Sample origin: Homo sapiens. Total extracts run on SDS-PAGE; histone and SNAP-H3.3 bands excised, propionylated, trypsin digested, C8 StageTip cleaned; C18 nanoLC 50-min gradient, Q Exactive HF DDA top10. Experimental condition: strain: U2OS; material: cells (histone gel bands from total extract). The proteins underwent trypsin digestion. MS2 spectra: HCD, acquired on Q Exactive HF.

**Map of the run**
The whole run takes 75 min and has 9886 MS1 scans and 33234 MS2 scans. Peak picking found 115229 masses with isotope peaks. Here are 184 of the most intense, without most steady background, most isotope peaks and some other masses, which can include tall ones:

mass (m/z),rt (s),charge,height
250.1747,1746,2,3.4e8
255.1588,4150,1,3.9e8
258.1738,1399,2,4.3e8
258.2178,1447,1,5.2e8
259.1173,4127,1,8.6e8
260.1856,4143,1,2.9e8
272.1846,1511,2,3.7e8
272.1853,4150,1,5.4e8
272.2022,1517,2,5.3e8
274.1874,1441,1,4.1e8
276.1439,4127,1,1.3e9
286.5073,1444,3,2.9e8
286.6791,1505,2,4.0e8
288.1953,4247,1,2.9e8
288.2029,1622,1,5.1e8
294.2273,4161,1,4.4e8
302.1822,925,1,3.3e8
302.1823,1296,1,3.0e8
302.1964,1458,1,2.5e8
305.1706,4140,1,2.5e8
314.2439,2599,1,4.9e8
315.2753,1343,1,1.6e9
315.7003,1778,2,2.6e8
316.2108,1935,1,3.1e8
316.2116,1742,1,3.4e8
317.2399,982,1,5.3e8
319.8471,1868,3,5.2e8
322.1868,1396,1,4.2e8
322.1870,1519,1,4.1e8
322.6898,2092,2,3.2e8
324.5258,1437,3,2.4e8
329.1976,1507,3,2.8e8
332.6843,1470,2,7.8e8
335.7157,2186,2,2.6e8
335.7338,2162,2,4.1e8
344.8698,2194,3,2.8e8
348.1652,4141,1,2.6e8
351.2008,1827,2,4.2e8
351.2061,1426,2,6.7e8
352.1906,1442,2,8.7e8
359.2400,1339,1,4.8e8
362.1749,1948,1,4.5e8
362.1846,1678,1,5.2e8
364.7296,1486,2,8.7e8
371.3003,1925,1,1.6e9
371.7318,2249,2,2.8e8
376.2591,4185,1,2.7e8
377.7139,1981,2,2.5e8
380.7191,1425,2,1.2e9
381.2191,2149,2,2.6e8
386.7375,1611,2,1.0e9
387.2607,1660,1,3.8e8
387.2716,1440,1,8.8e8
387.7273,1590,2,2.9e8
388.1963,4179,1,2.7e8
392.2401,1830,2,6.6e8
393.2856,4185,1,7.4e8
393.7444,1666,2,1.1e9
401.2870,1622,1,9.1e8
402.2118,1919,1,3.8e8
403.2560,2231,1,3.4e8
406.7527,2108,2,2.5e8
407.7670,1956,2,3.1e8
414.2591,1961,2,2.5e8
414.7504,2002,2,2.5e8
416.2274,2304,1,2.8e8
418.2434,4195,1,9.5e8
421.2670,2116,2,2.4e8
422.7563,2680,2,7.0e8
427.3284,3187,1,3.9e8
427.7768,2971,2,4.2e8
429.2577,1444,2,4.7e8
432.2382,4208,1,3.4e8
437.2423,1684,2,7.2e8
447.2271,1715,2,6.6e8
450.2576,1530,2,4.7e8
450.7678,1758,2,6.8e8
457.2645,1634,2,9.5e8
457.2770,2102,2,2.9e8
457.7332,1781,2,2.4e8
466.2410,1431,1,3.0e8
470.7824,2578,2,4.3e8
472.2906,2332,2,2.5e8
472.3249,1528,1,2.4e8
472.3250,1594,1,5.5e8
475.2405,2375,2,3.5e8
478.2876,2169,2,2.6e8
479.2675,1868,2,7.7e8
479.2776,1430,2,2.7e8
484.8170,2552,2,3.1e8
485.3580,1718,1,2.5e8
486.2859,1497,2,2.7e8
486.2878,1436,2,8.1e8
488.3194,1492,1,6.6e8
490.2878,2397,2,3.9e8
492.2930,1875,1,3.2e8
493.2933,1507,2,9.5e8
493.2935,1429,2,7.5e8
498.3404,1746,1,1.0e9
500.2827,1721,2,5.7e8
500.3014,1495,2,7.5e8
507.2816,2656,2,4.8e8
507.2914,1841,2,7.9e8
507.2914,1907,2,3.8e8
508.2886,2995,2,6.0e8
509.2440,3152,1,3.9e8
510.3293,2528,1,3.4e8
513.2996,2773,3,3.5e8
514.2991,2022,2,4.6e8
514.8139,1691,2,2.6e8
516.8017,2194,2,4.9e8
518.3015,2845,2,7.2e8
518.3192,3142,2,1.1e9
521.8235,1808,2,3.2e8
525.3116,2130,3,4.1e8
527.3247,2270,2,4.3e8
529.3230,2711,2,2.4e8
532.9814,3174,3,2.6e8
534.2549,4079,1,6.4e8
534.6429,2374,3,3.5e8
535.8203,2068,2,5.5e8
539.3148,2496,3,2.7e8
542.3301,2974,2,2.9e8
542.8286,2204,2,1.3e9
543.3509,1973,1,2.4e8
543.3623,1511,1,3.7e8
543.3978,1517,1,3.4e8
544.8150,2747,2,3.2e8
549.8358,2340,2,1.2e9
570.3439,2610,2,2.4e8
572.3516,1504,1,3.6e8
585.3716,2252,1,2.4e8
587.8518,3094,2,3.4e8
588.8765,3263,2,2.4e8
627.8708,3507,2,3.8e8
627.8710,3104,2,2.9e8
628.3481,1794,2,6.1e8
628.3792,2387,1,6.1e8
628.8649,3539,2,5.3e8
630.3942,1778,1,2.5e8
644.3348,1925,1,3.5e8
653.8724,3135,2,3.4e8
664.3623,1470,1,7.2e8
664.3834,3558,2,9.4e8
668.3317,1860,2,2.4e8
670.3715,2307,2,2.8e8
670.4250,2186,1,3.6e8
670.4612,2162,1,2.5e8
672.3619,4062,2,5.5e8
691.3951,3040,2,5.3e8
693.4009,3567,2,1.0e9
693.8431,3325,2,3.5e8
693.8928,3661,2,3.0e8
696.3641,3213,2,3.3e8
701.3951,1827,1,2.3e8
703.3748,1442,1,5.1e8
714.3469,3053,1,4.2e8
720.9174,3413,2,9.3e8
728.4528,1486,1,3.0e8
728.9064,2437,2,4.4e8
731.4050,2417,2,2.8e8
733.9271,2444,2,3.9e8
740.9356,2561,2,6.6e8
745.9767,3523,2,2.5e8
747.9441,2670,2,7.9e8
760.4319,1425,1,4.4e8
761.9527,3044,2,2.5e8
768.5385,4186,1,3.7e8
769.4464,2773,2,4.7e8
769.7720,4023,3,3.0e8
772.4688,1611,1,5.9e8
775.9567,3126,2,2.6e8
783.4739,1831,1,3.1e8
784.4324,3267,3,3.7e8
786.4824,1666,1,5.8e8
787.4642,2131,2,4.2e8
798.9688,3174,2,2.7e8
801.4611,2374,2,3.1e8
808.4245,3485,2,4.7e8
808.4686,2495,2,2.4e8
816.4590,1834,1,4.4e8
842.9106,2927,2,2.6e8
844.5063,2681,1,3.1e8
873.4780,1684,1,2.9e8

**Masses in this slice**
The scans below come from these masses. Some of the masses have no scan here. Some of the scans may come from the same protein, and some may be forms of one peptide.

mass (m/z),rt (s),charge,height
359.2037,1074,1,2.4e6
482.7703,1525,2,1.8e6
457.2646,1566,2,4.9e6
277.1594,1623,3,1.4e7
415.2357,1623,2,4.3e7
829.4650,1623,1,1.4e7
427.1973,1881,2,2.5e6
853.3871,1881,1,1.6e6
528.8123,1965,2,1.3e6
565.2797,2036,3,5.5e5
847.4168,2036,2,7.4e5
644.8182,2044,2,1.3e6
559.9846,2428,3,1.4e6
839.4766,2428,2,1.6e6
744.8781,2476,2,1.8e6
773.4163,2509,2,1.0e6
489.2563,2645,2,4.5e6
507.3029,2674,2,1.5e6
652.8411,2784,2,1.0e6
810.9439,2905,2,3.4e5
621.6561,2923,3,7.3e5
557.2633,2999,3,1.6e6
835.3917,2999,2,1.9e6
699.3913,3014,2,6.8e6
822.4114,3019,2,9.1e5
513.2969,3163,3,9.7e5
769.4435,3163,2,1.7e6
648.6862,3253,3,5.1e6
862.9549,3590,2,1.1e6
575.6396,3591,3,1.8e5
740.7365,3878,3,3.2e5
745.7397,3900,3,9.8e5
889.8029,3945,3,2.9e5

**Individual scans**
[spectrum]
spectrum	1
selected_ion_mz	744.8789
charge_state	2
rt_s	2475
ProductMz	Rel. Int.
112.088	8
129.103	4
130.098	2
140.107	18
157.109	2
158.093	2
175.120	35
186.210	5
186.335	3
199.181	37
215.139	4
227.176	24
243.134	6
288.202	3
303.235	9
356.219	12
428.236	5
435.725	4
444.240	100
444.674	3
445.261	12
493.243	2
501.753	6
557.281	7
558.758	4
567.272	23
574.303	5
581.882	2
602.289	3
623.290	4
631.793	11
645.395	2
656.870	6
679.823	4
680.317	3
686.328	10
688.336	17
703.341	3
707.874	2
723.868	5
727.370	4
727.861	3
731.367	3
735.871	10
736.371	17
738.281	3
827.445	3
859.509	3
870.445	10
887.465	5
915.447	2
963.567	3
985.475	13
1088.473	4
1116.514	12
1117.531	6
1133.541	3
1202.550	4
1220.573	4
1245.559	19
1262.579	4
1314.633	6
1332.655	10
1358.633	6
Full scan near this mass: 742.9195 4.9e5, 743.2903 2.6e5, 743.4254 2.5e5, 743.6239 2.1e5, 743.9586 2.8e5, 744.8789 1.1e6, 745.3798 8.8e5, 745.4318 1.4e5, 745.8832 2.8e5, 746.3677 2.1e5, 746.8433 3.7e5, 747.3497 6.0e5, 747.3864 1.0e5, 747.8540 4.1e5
Peptide candidates:
  ILEMDK(prop)EENRR 90%
From: RNA demethylase ALKBH5 (ALKBH5, Q6P6C2)
What each peak is: 112.088 imm. R-17, 157.109 y(1)-18, 158.093 y(1)-17, 175.120 y(1), 199.181 a(2), 215.139 internal-LE-28, 227.176 b(2), 243.134 internal-LE, 356.219 b(3), 428.236 y(3)-17, 435.725 y(6)-17^2, 444.240 y(6)^2, 445.261 y(3), 493.243 y(7)-17^2, 501.753 y(7)^2, 557.281 y(4)-17, 558.758 y(8)-17^2, 567.272 y(8)^2, 574.303 y(4), 602.289 b(5), 623.290 y(9)-17^2, 631.793 y(9)^2, 679.823 y(10)-17^2, 686.328 y(5)-17, 688.336 y(10)^2, 703.341 y(5), 735.871 precursor-18^2, 736.371 precursor-17^2, 870.445 y(6)-17, 887.465 y(6), 915.447 b(7), 985.475 y(7)-17, 1116.514 y(8)-17, 1133.541 y(8), 1245.559 y(9)-17, 1262.579 y(9), 1314.633 b(10), 1358.633 y(10)-17

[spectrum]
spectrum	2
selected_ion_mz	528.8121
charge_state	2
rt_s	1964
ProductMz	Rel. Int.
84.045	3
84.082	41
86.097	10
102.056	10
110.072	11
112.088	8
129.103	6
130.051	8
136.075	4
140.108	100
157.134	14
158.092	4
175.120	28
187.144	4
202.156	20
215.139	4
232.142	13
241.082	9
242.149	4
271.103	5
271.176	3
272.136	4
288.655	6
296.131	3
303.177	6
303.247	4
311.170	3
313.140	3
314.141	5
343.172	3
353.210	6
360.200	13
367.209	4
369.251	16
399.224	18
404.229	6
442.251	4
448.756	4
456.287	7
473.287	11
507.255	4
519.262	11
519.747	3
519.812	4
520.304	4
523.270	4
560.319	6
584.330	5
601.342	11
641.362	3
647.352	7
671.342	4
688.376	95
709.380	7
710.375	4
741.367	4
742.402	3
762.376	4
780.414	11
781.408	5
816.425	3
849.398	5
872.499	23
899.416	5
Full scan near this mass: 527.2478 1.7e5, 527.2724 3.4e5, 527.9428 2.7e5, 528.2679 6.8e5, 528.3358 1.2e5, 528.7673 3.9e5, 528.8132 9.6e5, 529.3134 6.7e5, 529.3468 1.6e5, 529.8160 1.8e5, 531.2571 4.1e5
Peptide candidates:
  K(prop)K(prop)SQIQGR 85%
  (prop)-KK(prop)SQIQGR 5%
From: H/ACA ribonucleoprotein complex non-core subunit NAF1 (NAF1, Q96HR8)
What each peak is (first sequence): 84.045 imm. Q-17, 86.097 imm. L/I, 112.088 imm. R-17, 157.134 a(1), 158.092 y(1)-17, 175.120 y(1), 232.142 y(2), 343.172 y(3)-17, 360.200 y(3), 369.251 b(2), 456.287 b(3), 473.287 y(4), 519.812 precursor-18^2, 520.304 precursor-17^2, 601.342 y(5), 688.376 y(6), 872.499 y(7)

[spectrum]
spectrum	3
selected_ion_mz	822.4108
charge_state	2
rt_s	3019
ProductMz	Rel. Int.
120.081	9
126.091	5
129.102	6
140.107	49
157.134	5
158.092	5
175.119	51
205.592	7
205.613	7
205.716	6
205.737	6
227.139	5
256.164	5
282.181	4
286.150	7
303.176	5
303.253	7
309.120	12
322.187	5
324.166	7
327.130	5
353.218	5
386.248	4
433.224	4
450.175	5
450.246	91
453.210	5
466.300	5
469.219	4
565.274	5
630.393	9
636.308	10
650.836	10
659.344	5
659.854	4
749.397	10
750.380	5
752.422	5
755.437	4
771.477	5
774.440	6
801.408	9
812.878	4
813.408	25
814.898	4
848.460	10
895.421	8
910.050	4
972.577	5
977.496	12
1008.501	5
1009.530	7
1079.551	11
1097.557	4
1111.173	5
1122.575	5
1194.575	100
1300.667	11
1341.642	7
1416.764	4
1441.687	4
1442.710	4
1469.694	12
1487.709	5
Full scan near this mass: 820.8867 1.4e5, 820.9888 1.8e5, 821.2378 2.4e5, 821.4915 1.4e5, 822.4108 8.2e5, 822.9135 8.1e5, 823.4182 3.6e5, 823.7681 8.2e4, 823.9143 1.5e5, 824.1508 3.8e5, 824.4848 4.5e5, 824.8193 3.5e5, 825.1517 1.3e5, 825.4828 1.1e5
Peptide candidates:
  (pyro)-QSQPSREVLADFQR 99%
From: Cartilage-associated protein (CRTAP, O75718)
What each peak is: 120.081 imm. F, 158.092 y(1)-17, 175.119 y(1), 286.150 y(2)-17, 303.176 y(2), 309.120 b(3)-18, 327.130 b(3), 433.224 y(3)-17, 450.246 y(3), 565.274 y(4), 636.308 y(5), 650.836 y(11)-17^2, 659.344 y(11)^2, 749.397 y(6), 813.408 precursor-18^2, 848.460 y(7), 895.421 b(8), 977.496 y(8), 1008.501 b(9), 1079.551 b(10), 1194.575 b(11), 1300.667 y(11)-17, 1341.642 b(12), 1469.694 b(13)

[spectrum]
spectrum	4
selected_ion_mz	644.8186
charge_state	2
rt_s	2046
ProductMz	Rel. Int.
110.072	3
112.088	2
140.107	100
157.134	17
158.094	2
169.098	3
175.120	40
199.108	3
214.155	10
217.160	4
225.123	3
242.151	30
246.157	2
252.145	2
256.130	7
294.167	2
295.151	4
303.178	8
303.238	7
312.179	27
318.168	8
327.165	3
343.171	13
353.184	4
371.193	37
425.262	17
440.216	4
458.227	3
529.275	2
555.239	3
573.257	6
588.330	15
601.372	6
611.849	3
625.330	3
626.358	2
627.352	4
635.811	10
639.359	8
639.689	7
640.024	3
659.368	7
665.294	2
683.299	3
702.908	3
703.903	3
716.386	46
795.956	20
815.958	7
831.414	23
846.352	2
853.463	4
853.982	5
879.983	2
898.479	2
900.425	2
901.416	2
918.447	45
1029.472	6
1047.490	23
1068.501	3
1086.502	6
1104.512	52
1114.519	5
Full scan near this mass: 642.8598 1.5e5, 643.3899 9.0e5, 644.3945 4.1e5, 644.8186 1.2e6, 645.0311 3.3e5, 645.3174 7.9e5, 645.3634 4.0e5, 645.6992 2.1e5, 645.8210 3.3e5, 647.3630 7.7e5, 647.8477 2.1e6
Peptide candidates:
  K(prop)GESDGAYIHR 60%
  (prop)-KGESDGAYIHR 25%
From: Coiled-coil domain-containing protein 137 (CCDC137, Q6PK04)
What each peak is (first sequence): 110.072 imm. H, 112.088 imm. R-17, 157.134 a(1), 158.094 y(1)-17, 175.120 y(1), 214.155 a(2), 225.123 b(2)-17, 242.151 b(2), 294.167 y(2)-18, 295.151 y(2)-17, 312.179 y(2), 353.184 b(3)-18, 371.193 b(3), 425.262 y(3), 440.216 b(4)-18, 458.227 b(4), 555.239 b(5)-18, 573.257 b(5), 588.330 y(4), 635.811 precursor-18^2, 659.368 y(5), 683.299 b(7)-18, 716.386 y(6), 831.414 y(7), 901.416 y(8)-17, 918.447 y(8), 1029.472 y(9)-18, 1047.490 y(9), 1086.502 y(10)-18, 1104.512 y(10), 1114.519 b(10)

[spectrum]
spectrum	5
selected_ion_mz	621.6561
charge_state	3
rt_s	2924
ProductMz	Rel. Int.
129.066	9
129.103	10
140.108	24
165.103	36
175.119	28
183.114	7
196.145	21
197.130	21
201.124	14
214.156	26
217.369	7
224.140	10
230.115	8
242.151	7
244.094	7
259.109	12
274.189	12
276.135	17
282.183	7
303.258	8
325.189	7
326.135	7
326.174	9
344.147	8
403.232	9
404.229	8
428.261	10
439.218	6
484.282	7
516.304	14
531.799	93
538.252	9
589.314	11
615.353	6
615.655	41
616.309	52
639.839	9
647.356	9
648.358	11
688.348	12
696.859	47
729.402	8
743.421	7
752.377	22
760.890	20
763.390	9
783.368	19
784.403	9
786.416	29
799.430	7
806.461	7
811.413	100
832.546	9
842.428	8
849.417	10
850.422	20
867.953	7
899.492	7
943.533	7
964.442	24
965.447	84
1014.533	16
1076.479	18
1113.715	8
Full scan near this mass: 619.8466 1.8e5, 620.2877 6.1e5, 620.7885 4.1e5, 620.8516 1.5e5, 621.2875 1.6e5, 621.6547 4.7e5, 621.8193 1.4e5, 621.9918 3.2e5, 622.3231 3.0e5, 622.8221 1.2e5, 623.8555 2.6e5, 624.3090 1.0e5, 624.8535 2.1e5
Peptide candidates:
  QITQNTDYRLNPMLR 99%
From: Golgi apparatus protein 1 (GLG1, Q92896)
What each peak is: 175.119 y(1), 214.156 a(2), 224.140 b(2)-18, 230.115 internal-TQ, 242.151 b(2), 325.189 b(3)-18, 326.174 b(3)-17, 516.304 y(4), 531.799 y(8)^2, 589.314 y(9)^2, 615.655 precursor-18^3, 639.839 y(10)^2, 688.348 y(11)-17^2, 696.859 y(11)^2, 743.421 y(6), 752.377 y(12)-17^2, 760.890 y(12)^2, 783.368 b(7)-18, 811.413 y(13)^2, 867.953 y(14)^2, 964.442 b(8)

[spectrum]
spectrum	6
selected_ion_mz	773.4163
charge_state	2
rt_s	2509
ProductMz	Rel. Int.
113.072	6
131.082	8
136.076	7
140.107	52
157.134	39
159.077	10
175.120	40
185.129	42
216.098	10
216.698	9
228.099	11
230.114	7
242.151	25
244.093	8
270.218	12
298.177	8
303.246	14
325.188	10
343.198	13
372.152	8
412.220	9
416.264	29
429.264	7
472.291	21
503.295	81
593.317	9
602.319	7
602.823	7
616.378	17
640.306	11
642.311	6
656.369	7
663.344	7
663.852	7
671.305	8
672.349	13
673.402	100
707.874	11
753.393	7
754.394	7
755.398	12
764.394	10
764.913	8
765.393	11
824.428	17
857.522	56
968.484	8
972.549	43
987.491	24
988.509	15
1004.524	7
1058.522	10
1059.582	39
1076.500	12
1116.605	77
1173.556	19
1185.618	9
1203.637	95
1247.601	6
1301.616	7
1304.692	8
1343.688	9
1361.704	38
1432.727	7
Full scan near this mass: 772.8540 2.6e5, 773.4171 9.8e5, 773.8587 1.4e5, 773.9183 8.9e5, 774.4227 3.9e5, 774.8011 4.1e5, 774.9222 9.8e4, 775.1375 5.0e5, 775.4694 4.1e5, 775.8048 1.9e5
Peptide candidates:
  LAGTSGSDK(prop)GLSGK(prop)R 90%
From: Thymocyte nuclear protein 1 (THYN1, Q9P016)
What each peak is: 131.082 internal-GT-28, 157.134 a(2), 159.077 internal-GT, 175.120 y(1), 185.129 b(2), 230.114 internal-AGT, 242.151 b(3), 325.188 b(4)-18, 343.198 b(4), 412.220 b(5)-18, 416.264 y(3), 429.264 y(7)^2, 503.295 y(4), 593.317 y(11)-18^2, 602.319 y(11)^2, 602.823 y(11)^2 13C, 616.378 y(5), 656.369 y(6)-17, 671.305 b(8)-18, 672.349 y(13)-18^2, 673.402 y(6), 707.874 y(14)-18^2, 857.522 y(7), 972.549 y(8), 1059.582 y(9), 1116.605 y(10), 1185.618 y(11)-18, 1203.637 y(11), 1304.692 y(12), 1343.688 y(13)-18, 1361.704 y(13)

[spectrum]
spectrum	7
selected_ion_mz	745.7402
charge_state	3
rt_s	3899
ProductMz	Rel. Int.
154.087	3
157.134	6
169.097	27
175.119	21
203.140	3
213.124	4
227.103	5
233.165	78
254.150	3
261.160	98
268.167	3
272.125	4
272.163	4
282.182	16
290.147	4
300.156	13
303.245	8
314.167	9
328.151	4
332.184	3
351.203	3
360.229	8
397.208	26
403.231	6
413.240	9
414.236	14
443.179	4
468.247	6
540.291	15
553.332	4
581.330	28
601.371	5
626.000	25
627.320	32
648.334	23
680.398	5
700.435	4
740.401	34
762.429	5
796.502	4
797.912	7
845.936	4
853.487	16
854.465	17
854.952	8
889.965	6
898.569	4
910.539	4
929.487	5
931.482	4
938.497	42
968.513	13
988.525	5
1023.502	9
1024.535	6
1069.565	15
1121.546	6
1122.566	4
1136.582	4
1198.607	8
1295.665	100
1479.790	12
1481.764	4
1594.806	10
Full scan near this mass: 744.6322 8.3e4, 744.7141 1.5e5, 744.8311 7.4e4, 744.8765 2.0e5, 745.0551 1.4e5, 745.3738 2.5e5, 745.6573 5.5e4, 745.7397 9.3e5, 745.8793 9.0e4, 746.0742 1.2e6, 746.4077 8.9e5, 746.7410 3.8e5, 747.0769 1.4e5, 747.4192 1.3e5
Peptide candidates:
  LFVPALDK(prop)PETDLLSHLDR 90%
From: Dual specificity protein phosphatase 12 (DUSP12, Q9UNI6)
What each peak is: 169.097 internal-PA, 175.119 y(1), 227.103 internal-PE, 233.165 a(2), 261.160 b(2), 268.167 internal-VPA, 272.163 internal-DK(prop)-28, 282.182 internal-K(prop)P, 290.147 y(2), 300.156 internal-DK(prop), 314.167 y(5)^2, 328.151 internal-PET, 360.229 b(3), 397.208 internal-DK(prop)P, 403.231 y(3), 413.240 internal-LDK(prop), 443.179 internal-PETD, 540.291 y(4), 581.330 internal-PALDK(prop), 626.000 y(16)^3, 627.320 y(5), 648.334 y(11)^2, 740.401 y(6), 797.912 y(13)^2, 845.936 y(14)-17^2, 853.487 y(7), 889.965 y(15)^2, 929.487 y(16)-18^2, 938.497 y(16)^2, 968.513 y(8), 1069.565 y(9), 1198.607 y(10), 1295.665 y(11), 1479.790 y(12), 1594.806 y(13)

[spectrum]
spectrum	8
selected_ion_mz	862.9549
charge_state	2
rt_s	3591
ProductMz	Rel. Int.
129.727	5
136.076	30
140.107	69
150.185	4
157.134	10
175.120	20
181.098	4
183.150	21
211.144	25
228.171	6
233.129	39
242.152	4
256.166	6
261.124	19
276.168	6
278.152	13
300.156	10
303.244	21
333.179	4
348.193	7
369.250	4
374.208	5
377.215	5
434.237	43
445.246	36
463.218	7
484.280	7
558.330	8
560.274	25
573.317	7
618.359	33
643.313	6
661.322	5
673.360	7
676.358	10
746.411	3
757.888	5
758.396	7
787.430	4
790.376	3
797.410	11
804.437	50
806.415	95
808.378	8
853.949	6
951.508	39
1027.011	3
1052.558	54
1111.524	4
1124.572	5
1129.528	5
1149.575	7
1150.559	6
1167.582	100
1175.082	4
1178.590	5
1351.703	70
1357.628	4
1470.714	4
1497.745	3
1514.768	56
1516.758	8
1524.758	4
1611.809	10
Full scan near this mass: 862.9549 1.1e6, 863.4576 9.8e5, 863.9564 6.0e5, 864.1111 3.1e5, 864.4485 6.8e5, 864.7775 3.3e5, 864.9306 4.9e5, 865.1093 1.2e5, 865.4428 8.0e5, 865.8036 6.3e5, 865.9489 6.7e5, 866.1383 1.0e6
Peptide candidates:
  IPYK(prop)DTFWK(prop)GTTR 90%
From: Scaffold protein ILK (ILK, Q13418)
What each peak is: 136.076 imm. Y, 175.120 y(1), 183.150 a(2), 211.144 b(2), 233.129 internal-PY-28, 242.152 internal-K(prop)G, 261.124 internal-PY, 276.168 y(2), 300.156 internal-K(prop)D, 348.193 internal-YK(prop), 374.208 b(3), 377.215 y(3), 434.237 y(4), 445.246 internal-PYK(prop), 463.218 internal-YK(prop)D, 558.330 b(4), 560.274 internal-PYK(prop)D, 618.359 y(5), 661.322 internal-PYK(prop)DT, 673.360 b(5), 676.358 y(10)^2, 757.888 y(11)^2, 758.396 y(11)^2 13C, 797.410 y(12)-18^2, 804.437 y(6), 806.415 y(12)^2, 853.949 precursor-18^2, 951.508 y(7), 1052.558 y(8), 1149.575 y(9)-18, 1150.559 y(9)-17, 1167.582 y(9), 1351.703 y(10), 1497.745 y(11)-17, 1514.768 y(11), 1611.809 y(12)

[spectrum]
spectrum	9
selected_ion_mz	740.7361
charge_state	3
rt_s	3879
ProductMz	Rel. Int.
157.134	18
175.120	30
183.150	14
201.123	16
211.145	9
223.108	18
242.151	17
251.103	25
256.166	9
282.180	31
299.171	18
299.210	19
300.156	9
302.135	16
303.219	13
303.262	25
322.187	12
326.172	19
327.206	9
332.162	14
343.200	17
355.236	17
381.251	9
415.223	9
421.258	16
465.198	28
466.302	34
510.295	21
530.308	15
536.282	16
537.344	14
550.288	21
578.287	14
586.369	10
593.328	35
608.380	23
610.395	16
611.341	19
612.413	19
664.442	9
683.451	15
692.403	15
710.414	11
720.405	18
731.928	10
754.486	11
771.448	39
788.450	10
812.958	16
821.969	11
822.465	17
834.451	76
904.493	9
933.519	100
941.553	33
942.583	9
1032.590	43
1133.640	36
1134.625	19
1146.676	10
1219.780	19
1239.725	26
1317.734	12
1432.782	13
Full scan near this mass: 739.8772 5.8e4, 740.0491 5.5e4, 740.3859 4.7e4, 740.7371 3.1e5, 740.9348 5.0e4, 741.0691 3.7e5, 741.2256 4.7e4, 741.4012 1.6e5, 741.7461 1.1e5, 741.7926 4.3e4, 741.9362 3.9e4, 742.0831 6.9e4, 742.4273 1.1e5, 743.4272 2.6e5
Peptide candidates:
  YSVDIPLDK(prop)TVVNK(prop)DVFR 90%
From: Large ribosomal subunit protein eL27 (RPL27, P61353)
What each peak is: 175.120 y(1), 223.108 a(2), 251.103 b(2), 302.135 internal-SVD, 322.187 y(2), 326.172 internal-DIP, 332.162 b(3)-18, 415.223 internal-SVDI, 421.258 y(3), 465.198 b(4), 510.295 internal-PLDK(prop), 536.282 y(4), 550.288 a(5), 578.287 b(5), 611.341 internal-PLDK(prop)T, 710.414 internal-PLDK(prop)TV, 720.405 y(5), 812.958 y(13)-18^2, 821.969 y(13)^2, 822.465 y(13)^2 13C, 834.451 y(6), 933.519 y(7), 1032.590 y(8), 1133.640 y(9), 1317.734 y(10), 1432.782 y(11)

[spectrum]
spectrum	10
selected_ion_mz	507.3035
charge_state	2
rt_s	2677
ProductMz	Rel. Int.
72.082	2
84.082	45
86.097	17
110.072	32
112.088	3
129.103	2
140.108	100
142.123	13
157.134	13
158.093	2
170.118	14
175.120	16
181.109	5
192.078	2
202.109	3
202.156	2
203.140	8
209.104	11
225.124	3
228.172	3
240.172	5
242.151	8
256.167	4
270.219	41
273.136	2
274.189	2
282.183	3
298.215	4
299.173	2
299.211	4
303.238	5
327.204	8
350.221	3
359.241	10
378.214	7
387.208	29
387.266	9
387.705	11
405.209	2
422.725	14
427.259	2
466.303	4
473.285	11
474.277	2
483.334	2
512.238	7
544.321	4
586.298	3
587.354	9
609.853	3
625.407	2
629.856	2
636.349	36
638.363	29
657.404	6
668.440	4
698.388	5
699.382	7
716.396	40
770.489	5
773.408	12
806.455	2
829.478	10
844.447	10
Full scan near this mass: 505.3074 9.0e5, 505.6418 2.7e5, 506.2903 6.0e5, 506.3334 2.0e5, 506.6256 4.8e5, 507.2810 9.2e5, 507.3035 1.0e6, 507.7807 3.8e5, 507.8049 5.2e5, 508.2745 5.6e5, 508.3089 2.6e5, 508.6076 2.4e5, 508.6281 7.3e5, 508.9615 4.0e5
Peptide candidates:
  K(prop)IEAEIVR 90%
From: Sphingosine-1-phosphate lyase 1 (SGPL1, O95470)
What each peak is: 72.082 imm. V, 86.097 imm. L/I, 112.088 imm. R-17, 157.134 a(1), 158.093 y(1)-17, 175.120 y(1), 270.219 a(2), 274.189 y(2), 298.215 b(2), 427.259 b(3), 587.354 y(5), 698.388 y(6)-18, 716.396 y(6), 829.478 y(7)

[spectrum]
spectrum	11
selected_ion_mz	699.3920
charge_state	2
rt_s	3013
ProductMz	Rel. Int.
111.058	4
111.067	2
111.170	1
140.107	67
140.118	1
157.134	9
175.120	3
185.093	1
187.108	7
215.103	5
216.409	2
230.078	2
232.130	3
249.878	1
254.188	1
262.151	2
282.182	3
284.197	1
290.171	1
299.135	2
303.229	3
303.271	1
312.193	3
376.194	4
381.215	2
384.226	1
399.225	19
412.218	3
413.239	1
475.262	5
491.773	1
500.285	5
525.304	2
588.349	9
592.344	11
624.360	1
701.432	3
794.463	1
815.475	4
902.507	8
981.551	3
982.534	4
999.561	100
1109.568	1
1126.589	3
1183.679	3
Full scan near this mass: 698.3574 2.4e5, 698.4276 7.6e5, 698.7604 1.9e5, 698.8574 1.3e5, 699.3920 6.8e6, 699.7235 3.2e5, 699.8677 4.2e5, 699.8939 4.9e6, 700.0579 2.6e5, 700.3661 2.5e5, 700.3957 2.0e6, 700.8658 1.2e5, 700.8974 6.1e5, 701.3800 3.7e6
Peptide candidates:
  DVK(prop)PSNILVNSR 90%
From: Dual specificity mitogen-activated protein kinase kinase 2 (MAP2K2, P36507) (or a close relative)
What each peak is: 175.120 y(1), 185.093 internal-PS, 187.108 a(2), 215.103 b(2), 254.188 internal-K(prop)P-28, 262.151 y(2), 282.182 internal-K(prop)P, 284.197 internal-VK(prop), 299.135 internal-PSN, 376.194 y(3), 381.215 b(3)-18, 399.225 b(3), 412.218 internal-PSNI, 475.262 y(4), 491.773 y(9)-17^2, 500.285 y(9)^2, 525.304 internal-PSNIL, 588.349 y(5), 592.344 y(10)^2, 701.432 y(6), 815.475 y(7), 902.507 y(8), 981.551 y(9)-18, 982.534 y(9)-17, 999.561 y(9), 1183.679 y(10)

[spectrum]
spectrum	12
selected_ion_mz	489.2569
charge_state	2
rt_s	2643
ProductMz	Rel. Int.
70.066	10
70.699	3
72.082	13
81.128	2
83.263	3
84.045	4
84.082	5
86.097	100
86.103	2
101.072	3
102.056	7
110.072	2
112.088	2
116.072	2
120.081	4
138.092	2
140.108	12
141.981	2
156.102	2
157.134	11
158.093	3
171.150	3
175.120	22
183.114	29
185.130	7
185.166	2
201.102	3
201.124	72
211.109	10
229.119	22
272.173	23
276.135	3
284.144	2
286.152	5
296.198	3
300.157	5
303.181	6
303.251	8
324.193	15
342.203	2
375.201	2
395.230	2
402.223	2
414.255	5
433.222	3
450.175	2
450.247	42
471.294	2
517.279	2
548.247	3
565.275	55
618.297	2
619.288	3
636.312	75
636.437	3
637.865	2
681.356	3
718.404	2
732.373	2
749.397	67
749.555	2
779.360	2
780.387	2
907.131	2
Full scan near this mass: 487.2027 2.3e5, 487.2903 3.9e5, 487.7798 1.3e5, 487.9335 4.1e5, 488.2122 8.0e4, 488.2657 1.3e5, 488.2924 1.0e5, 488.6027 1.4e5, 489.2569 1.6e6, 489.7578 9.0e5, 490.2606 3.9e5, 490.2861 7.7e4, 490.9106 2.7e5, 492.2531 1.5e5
Against scan 3, this peptide measures about 666.31 Da lighter. Shared peaks include that scan's y(1), y(2), y(3), y(4), y(5) and y(6). Moved by the same mass: scan 3's b(8) to 229.119 (b(2) here), b(9) to 342.203 (b(3) here).
Peptide candidates:
  EVLADFQR 99%
From: Cartilage-associated protein (CRTAP, O75718)
What each peak is: 72.082 imm. V, 84.045 imm. E-18, 86.097 imm. L/I, 101.072 imm. Q, 102.056 a(1), 112.088 imm. R-17, 120.081 imm. F, 157.134 internal-LA-28, 158.093 y(1)-17, 175.120 y(1), 185.130 internal-LA, 201.124 a(2), 211.109 b(2)-18, 229.119 b(2), 276.135 internal-FQ, 286.152 y(2)-17, 300.157 internal-LAD, 303.181 y(2), 324.193 b(3)-18, 342.203 b(3), 375.201 y(6)^2, 395.230 b(4)-18, 433.222 y(3)-17, 450.247 y(3), 548.247 y(4)-17, 565.275 y(4), 618.297 y(5)-18, 619.288 y(5)-17, 636.312 y(5), 732.373 y(6)-17, 749.397 y(6)

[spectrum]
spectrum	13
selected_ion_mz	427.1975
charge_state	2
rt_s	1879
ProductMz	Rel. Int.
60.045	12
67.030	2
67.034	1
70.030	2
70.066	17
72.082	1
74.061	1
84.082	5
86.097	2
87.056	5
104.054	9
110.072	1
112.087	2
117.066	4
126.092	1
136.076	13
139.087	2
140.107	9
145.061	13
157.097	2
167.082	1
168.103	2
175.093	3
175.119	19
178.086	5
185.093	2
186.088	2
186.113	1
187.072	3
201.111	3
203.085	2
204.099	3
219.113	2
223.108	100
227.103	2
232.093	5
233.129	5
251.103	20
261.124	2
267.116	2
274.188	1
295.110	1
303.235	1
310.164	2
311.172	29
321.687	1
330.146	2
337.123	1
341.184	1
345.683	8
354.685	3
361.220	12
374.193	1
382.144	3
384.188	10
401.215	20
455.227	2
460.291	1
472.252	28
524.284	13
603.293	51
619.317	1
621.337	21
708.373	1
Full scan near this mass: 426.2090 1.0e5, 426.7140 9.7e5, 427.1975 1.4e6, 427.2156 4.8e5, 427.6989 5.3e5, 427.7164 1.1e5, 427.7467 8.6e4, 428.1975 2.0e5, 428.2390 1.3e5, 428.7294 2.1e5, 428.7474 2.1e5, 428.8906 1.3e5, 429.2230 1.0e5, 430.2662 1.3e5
Peptide candidates:
  SYMAPER 85%
  something unlisted 15%
From: Dual specificity mitogen-activated protein kinase kinase 2 (MAP2K2, P36507)
What each peak is: 60.045 a(1), 70.066 imm. P, 104.054 imm. M, 112.087 imm. R-17, 136.076 imm. Y, 175.119 y(1), 203.085 internal-MA, 223.108 a(2), 227.103 internal-PE, 251.103 b(2), 267.116 internal-YM-28, 295.110 internal-YM, 382.144 b(3), 384.188 y(3)-17, 401.215 y(3), 455.227 y(4)-17, 472.252 y(4), 603.293 y(5)

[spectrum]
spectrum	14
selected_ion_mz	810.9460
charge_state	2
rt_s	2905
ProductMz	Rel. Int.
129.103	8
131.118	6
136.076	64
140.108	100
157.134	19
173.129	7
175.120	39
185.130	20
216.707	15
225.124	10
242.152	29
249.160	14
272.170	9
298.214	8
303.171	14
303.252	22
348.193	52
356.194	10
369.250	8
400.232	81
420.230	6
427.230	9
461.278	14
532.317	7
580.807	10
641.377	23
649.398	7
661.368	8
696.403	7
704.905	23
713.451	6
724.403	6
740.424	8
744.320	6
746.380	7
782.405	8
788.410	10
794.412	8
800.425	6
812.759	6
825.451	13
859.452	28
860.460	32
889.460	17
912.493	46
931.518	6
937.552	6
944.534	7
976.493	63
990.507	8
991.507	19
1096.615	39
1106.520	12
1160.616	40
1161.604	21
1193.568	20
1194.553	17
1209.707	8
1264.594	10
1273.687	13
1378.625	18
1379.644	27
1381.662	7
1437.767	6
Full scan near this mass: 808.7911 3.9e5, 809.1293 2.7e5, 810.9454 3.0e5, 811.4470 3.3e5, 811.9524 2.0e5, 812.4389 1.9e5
Peptide candidates:
  ALYIK(prop)STM(ox)GK(prop)PQR 90%
From: Large ribosomal subunit protein uL1 (RPL10A, P62906)
What each peak is: 136.076 imm. Y, 157.134 a(2), 175.120 y(1), 185.130 b(2), 348.193 b(3), 400.232 y(3), 461.278 b(4), 580.807 y(9)^2, 641.377 y(5), 788.410 y(6), 889.460 y(7), 912.493 y(8)-64, 976.493 y(8), 1096.615 y(9)-64, 1160.616 y(9), 1209.707 y(10)-64

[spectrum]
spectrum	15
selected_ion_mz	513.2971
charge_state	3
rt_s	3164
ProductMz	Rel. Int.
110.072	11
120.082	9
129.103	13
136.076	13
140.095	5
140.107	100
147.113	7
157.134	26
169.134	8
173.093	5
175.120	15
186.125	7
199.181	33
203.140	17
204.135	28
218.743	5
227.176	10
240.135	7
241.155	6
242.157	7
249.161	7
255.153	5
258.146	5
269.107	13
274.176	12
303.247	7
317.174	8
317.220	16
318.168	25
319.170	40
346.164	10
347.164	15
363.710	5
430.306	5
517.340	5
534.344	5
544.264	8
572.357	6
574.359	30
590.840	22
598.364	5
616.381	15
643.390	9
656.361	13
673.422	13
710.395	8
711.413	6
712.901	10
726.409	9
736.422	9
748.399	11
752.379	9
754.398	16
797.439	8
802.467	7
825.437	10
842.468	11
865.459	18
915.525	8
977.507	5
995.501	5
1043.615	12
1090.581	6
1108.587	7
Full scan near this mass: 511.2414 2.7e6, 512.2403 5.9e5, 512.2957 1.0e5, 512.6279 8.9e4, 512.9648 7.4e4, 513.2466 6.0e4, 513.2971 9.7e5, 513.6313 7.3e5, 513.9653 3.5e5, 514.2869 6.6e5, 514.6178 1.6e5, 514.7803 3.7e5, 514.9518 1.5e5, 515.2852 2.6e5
Peptide candidates:
  LLMHGK(prop)EVGSIIGK 90%
From: Poly(rC)-binding protein 1 (PCBP1, Q15365) (or a close relative)
What each peak is: 110.072 imm. H, 129.103 y(1)-18, 147.113 y(1), 186.125 y(2)-18, 199.181 a(2), 204.135 y(2), 227.176 b(2), 240.135 internal-GSI-18, 258.146 internal-GSI, 317.220 y(3), 430.306 y(4), 517.340 y(5), 574.359 y(6), 590.840 y(11)^2, 656.361 y(12)^2, 673.422 y(7), 712.901 y(13)^2, 736.422 b(6), 802.467 y(8), 865.459 b(7), 1043.615 y(10), 1090.581 b(10)-18, 1108.587 b(10)

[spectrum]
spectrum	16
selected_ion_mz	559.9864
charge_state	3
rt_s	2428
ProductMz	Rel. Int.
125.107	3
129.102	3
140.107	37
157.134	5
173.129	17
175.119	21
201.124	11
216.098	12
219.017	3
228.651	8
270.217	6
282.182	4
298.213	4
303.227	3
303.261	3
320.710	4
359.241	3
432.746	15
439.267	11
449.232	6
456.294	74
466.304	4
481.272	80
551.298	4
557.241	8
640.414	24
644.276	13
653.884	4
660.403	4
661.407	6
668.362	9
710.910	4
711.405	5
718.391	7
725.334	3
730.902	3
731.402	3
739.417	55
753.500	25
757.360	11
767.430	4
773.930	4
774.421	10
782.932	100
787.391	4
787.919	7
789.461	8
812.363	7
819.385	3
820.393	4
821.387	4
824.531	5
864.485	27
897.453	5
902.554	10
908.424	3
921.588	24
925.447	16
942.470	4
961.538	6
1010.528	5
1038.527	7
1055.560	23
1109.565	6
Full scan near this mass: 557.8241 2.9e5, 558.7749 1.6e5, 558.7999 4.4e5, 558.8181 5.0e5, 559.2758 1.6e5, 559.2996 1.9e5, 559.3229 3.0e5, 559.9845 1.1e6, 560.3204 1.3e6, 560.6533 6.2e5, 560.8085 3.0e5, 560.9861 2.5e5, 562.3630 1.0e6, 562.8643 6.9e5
Peptide candidates:
  LSGNNRDPALK(prop)PK(prop)R 90%
From: RNA demethylase ALKBH5 (ALKBH5, Q6P6C2)
What each peak is: 173.129 a(2), 175.119 y(1), 201.124 b(2), 228.651 y(3)^2, 270.217 internal-LK(prop)-28, 282.182 internal-K(prop)P, 298.213 internal-LK(prop), 320.710 y(4)^2, 359.241 y(2), 439.267 y(3)-17, 456.294 y(3), 466.304 internal-K(prop)PK(prop), 640.414 y(4), 653.884 y(10)^2, 710.910 y(11)^2, 711.405 y(11)^2 13C, 730.902 y(12)-17^2, 731.402 y(12)-17^2 13C, 739.417 y(12)^2, 753.500 y(5), 757.360 b(7), 773.930 y(13)-18^2, 774.421 y(13)-17^2, 782.932 y(13)^2, 824.531 y(6), 897.453 a(9), 908.424 b(9)-17, 921.588 y(7), 925.447 b(9), 1038.527 b(10)

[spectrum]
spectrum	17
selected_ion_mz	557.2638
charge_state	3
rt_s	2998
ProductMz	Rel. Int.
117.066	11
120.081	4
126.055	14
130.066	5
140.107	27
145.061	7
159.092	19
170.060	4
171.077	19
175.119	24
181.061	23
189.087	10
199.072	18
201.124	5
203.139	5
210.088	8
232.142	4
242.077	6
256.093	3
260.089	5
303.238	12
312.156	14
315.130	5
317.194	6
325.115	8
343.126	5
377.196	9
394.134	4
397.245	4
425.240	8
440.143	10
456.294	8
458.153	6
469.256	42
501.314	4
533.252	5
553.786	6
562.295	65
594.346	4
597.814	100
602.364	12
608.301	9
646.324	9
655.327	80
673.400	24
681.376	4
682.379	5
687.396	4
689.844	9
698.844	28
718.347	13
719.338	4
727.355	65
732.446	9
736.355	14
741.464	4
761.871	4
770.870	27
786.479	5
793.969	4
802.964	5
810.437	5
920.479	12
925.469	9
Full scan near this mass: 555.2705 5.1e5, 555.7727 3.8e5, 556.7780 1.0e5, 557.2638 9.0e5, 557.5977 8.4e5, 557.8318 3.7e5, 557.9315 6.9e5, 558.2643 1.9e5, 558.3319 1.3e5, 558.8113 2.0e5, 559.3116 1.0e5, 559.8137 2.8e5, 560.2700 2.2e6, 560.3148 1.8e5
Peptide candidates:
  ESGSDAWK(prop)QYMRR 90%
From: Alpha-aminoadipic semialdehyde dehydrogenase (ALDH7A1, P49419)
What each peak is: 117.066 internal-SG-28, 145.061 internal-SG, 159.092 imm. W, 175.119 y(1), 189.087 a(2), 199.072 b(2)-18, 242.077 internal-GSD-18, 256.093 b(3)-18, 260.089 internal-GSD, 343.126 b(4)-18, 377.196 y(5)^2, 458.153 b(5)-18, 469.256 y(6)^2, 553.786 y(7)-17^2, 562.295 y(7)^2, 597.814 y(8)^2, 608.301 y(4)-17, 646.324 y(9)-18^2, 655.327 y(9)^2, 689.844 y(10)-18^2, 698.844 y(10)^2, 718.347 y(11)-18^2, 727.355 y(11)^2, 736.355 y(5)-17, 761.871 y(12)-18^2, 770.870 y(12)^2, 920.479 y(6)-17

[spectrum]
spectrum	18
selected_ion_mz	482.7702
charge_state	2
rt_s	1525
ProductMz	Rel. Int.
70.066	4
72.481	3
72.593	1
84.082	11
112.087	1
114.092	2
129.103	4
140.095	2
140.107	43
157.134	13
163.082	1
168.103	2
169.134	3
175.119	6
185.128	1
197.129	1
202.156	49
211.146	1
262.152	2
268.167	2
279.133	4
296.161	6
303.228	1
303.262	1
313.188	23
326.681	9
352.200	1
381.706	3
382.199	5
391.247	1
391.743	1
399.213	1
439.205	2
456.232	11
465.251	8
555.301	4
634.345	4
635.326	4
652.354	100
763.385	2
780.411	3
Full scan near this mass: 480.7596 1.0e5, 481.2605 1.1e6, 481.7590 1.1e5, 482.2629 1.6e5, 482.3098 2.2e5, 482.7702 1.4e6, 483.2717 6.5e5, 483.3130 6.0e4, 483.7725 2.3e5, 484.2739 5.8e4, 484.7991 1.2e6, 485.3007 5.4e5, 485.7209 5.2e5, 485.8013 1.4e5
Peptide candidates:
  K(prop)QPVGHSR 65%
  (prop)-KQPVGHSR 25%
From: ATP synthase mitochondrial F1 complex assembly factor 1 (ATPAF1, Q5TC12)
What each peak is (first sequence): 70.066 imm. P, 112.087 imm. R-17, 157.134 a(1), 169.134 internal-PV-28, 175.119 y(1), 197.129 internal-PV, 262.152 y(2), 296.161 b(2)-17, 313.188 b(2), 326.681 y(6)^2, 352.200 b(6)^2, 381.706 y(7)-18^2, 382.199 y(7)-17^2, 399.213 y(3), 439.205 y(4)-17, 456.232 y(4), 555.301 y(5), 634.345 y(6)-18, 635.326 y(6)-17, 652.354 y(6), 763.385 y(7)-17, 780.411 y(7)

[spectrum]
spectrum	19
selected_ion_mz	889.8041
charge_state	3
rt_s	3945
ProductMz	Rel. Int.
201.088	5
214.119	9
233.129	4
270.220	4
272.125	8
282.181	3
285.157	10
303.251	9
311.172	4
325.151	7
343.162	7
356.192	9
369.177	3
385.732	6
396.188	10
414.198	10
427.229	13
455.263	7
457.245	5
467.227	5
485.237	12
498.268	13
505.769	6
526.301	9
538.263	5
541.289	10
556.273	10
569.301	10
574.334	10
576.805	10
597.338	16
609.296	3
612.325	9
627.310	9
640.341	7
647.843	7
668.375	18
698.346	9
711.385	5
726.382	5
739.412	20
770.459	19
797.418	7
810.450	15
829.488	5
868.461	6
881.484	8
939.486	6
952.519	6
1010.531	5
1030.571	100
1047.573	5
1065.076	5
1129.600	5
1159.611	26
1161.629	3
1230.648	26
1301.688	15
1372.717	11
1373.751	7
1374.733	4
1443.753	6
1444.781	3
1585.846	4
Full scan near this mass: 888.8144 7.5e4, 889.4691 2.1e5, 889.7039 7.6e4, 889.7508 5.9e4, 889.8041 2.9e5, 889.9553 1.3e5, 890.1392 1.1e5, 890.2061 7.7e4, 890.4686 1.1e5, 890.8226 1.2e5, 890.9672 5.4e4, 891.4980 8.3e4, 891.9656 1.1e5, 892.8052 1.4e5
Peptide candidates:
  EAAAAAAAAVAAAAAAAAAAEPYPVSGAK(prop)R picked at isotope +1 90%
From: RNA demethylase ALKBH5 (ALKBH5, Q6P6C2)
What each peak is: 201.088 b(2), 214.119 internal-AAA, 272.125 b(3), 285.157 internal-AAAA, 325.151 b(4)-18, 343.162 b(4), 369.177 internal-AAEP, 385.732 y(7)^2, 396.188 b(5)-18, 414.198 b(5), 457.245 a(6), 467.227 b(6)-18, 485.237 b(6), 538.263 b(7)-18, 556.273 b(7), 574.334 y(5), 609.296 b(8)-18, 627.310 b(8), 698.346 b(9), 770.459 y(7), 797.418 b(10), 868.461 b(11), 939.486 b(12), 1010.531 b(13), 1030.571 y(9), 1159.611 y(10), 1230.648 y(11), 1301.688 y(12), 1372.717 y(13), 1443.753 y(14), 1585.846 y(16)

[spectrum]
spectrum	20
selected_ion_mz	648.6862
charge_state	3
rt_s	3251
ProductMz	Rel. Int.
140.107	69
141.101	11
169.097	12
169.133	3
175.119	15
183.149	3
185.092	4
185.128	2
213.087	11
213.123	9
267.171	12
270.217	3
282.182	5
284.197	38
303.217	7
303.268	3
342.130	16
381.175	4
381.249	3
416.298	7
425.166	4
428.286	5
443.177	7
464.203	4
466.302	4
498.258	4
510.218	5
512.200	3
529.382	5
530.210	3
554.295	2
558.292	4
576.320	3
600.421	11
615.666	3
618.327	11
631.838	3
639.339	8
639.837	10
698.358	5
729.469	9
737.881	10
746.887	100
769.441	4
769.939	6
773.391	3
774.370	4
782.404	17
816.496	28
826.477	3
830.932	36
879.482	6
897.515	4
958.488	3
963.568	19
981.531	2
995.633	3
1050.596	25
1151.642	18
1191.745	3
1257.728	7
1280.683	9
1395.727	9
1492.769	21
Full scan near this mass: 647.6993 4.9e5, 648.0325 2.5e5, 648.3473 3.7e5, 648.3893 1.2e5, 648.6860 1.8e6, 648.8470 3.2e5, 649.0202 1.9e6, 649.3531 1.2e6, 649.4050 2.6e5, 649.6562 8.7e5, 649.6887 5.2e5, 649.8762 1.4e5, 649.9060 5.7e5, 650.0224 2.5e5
Peptide candidates:
  VK(prop)PAPDETSFSEALLKR 90%
From: Interleukin enhancer-binding factor 2 (ILF2, Q12905)
What each peak is: 141.101 internal-PA-28, 169.097 internal-PA, 175.119 y(1), 185.092 internal-PD-28, 185.128 internal-AL, 213.087 internal-PD, 267.171 b(2)-17, 282.182 internal-K(prop)P, 284.197 b(2), 303.217 y(2), 342.130 internal-PDE, 381.175 internal-PAPD, 381.249 b(3), 416.298 y(3), 443.177 internal-PDET, 510.218 internal-PAPDE, 529.382 y(4), 530.210 internal-PDETS, 576.320 y(10)^2, 600.421 y(5), 615.666 y(16)^3, 631.838 y(11)-18^2, 698.358 y(12)^2, 729.469 y(6), 737.881 y(13)-18^2, 746.887 y(13)^2, 773.391 y(14)-18^2, 782.404 y(14)^2, 816.496 y(7), 830.932 y(15)^2, 963.568 y(8), 1050.596 y(9), 1151.642 y(10), 1280.683 y(11), 1395.727 y(12), 1492.769 y(13)

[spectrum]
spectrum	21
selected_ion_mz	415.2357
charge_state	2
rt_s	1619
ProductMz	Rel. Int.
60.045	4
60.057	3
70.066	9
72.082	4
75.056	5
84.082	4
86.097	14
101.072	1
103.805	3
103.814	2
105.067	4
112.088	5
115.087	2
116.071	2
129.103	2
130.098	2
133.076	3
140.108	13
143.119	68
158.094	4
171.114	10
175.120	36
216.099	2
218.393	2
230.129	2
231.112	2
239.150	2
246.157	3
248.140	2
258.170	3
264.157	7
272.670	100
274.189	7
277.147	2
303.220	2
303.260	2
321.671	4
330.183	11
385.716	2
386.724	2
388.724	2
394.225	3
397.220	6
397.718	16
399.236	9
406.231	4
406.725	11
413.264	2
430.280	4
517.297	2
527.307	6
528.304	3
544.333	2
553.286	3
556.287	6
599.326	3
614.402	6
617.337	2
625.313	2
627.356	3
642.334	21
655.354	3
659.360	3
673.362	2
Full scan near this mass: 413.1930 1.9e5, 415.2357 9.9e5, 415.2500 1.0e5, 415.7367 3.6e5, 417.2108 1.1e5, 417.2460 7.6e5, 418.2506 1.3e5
Peptide candidates:
  GIDNRVR 98%
From: Large ribosomal subunit protein eL32 (RPL32, P62910)
What each peak is: 72.082 imm. V, 86.097 imm. L/I, 112.088 imm. R-17, 143.119 a(2), 158.094 y(1)-17, 171.114 b(2), 175.120 y(1), 264.157 y(4)-17^2, 272.670 y(4)^2, 274.189 y(2), 321.671 y(5)-17^2, 330.183 y(5)^2, 386.724 y(6)^2, 406.231 precursor-18^2, 406.725 precursor-17^2, 413.264 y(3)-17, 527.307 y(4)-17, 544.333 y(4), 556.287 b(5), 627.356 a(6), 642.334 y(5)-17, 655.354 b(6), 659.360 y(5)

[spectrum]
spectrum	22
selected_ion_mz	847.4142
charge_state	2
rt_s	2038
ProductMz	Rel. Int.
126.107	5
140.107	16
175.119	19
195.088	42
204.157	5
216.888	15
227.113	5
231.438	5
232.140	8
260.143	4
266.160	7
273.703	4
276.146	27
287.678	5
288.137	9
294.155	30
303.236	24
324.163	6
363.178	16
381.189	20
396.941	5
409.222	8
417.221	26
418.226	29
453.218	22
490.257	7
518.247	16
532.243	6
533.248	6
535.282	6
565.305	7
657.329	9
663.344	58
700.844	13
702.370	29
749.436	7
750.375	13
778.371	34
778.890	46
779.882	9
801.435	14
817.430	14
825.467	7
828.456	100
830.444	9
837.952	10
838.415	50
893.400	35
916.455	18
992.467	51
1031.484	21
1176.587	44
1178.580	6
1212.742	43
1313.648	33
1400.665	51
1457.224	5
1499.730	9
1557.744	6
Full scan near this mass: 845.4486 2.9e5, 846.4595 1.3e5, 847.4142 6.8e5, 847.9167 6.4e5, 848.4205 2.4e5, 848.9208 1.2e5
Peptide candidates:
  HGVSHK(prop)VDDSSGSIGR 90%
From: Glycine--tRNA ligase (GARS1, P41250)
What each peak is: 175.119 y(1), 195.088 b(2), 232.140 y(2), 266.160 a(3), 276.146 b(3)-18, 294.155 b(3), 363.178 b(4)-18, 381.189 b(4), 409.222 internal-SHK(prop), 518.247 b(5), 657.329 y(12)^2, 663.344 y(7), 700.844 y(13)^2, 702.370 b(6), 750.375 y(14)^2, 778.371 y(8), 778.890 y(15)^2, 801.435 b(7), 838.415 precursor-18^2, 893.400 y(9), 916.455 b(8), 992.467 y(10), 1031.484 b(9), 1176.587 y(11), 1313.648 y(12), 1400.665 y(13), 1499.730 y(14)

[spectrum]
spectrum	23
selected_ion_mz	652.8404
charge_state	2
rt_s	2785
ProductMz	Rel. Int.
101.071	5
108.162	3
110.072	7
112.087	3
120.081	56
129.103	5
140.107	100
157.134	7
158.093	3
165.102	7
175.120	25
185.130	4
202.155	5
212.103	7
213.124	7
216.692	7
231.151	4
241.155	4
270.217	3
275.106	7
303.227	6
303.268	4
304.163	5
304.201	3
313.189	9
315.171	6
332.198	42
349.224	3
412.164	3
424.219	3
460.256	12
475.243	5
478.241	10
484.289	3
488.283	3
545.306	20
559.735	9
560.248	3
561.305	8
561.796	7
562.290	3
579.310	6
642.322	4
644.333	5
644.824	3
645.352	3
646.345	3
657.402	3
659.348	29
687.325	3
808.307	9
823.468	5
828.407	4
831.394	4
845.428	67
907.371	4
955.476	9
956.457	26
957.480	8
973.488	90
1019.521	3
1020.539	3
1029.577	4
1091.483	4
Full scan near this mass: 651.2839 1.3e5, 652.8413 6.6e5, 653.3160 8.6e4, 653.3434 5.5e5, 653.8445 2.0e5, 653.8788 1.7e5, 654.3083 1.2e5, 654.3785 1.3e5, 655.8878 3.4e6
Peptide candidates:
  FK(prop)QWNGK(prop)ER 90%
From: Apoptosis-inducing factor 1, mitochondrial (AIFM1, O95831)
What each peak is: 101.071 imm. Q, 112.087 imm. R-17, 120.081 imm. F, 158.093 y(1)-17, 175.120 y(1), 304.163 y(2), 304.201 a(2), 313.189 internal-K(prop)Q, 315.171 b(2)-17, 332.198 b(2), 460.256 b(3), 478.241 y(7)-18^2, 488.283 y(3), 545.306 y(4), 579.310 y(8)^2, 642.322 y(5)-17, 644.333 precursor-17^2, 659.348 y(5), 828.407 y(6)-17, 845.428 y(6), 955.476 y(7)-18, 956.457 y(7)-17, 973.488 y(7)

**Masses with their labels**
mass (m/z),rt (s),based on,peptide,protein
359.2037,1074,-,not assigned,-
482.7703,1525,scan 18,K(prop)QPVGHSR (site uncertain),ATPAF1
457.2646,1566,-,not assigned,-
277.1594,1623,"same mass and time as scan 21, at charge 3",GIDNRVR,RPL32
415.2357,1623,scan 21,GIDNRVR,RPL32
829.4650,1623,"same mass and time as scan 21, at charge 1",GIDNRVR,RPL32
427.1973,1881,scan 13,SYMAPER,MAP2K2
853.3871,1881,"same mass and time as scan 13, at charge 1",SYMAPER,MAP2K2
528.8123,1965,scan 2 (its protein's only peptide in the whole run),K(prop)K(prop)SQIQGR (site uncertain),NAF1 (rests on one peptide)
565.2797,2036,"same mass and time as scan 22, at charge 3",HGVSHK(prop)VDDSSGSIGR,GARS1
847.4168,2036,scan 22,HGVSHK(prop)VDDSSGSIGR,GARS1
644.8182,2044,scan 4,K(prop)GESDGAYIHR (site uncertain),CCDC137
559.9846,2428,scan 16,LSGNNRDPALK(prop)PK(prop)R,ALKBH5
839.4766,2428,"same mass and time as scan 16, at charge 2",LSGNNRDPALK(prop)PK(prop)R,ALKBH5
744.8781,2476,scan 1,ILEMDK(prop)EENRR,ALKBH5
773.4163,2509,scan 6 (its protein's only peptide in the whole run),LAGTSGSDK(prop)GLSGK(prop)R,THYN1 (rests on one peptide)
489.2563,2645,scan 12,EVLADFQR,CRTAP
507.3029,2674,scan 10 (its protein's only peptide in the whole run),K(prop)IEAEIVR,SGPL1 (rests on one peptide)
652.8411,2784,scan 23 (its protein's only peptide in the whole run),FK(prop)QWNGK(prop)ER,AIFM1 (rests on one peptide)
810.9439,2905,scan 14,ALYIK(prop)STM(ox)GK(prop)PQR,RPL10A
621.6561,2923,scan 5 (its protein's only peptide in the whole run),QITQNTDYRLNPMLR,GLG1 (rests on one peptide)
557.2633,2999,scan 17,ESGSDAWK(prop)QYMRR,ALDH7A1
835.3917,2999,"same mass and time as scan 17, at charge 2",ESGSDAWK(prop)QYMRR,ALDH7A1
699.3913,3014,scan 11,DVK(prop)PSNILVNSR,MAP2K2 (or a close relative)
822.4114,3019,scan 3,(pyro)-QSQPSREVLADFQR,CRTAP
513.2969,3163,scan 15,LLMHGK(prop)EVGSIIGK,PCBP1 (or a close relative)
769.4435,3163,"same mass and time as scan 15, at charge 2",LLMHGK(prop)EVGSIIGK,PCBP1 (or a close relative)
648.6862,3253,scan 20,VK(prop)PAPDETSFSEALLKR,ILF2
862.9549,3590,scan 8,IPYK(prop)DTFWK(prop)GTTR,ILK
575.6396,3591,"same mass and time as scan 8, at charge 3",IPYK(prop)DTFWK(prop)GTTR,ILK
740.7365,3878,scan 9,YSVDIPLDK(prop)TVVNK(prop)DVFR,RPL27
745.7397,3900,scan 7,LFVPALDK(prop)PETDLLSHLDR,DUSP12
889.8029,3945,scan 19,EAAAAAAAAVAAAAAAAAAAEPYPVSGAK(prop)R picked at isotope +1,ALKBH5

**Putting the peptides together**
- Scans 1, 16 and 19: 3 peptides of RNA demethylase ALKBH5 (ALKBH5, Q6P6C2). These scans cover residues 29-58, 311-324 and 339-349 of its 394 residues.
- Scans 3 and 12: 2 peptides of Cartilage-associated protein (CRTAP, O75718). These scans cover residues 131-144 of its 401 residues.
- Scans 11 and 13: 2 peptides of Dual specificity mitogen-activated protein kinase kinase 2 (MAP2K2, P36507). These scans cover residues 194-205 and 232-238 of its 400 residues. 1 of the peptides could also come from a close relative.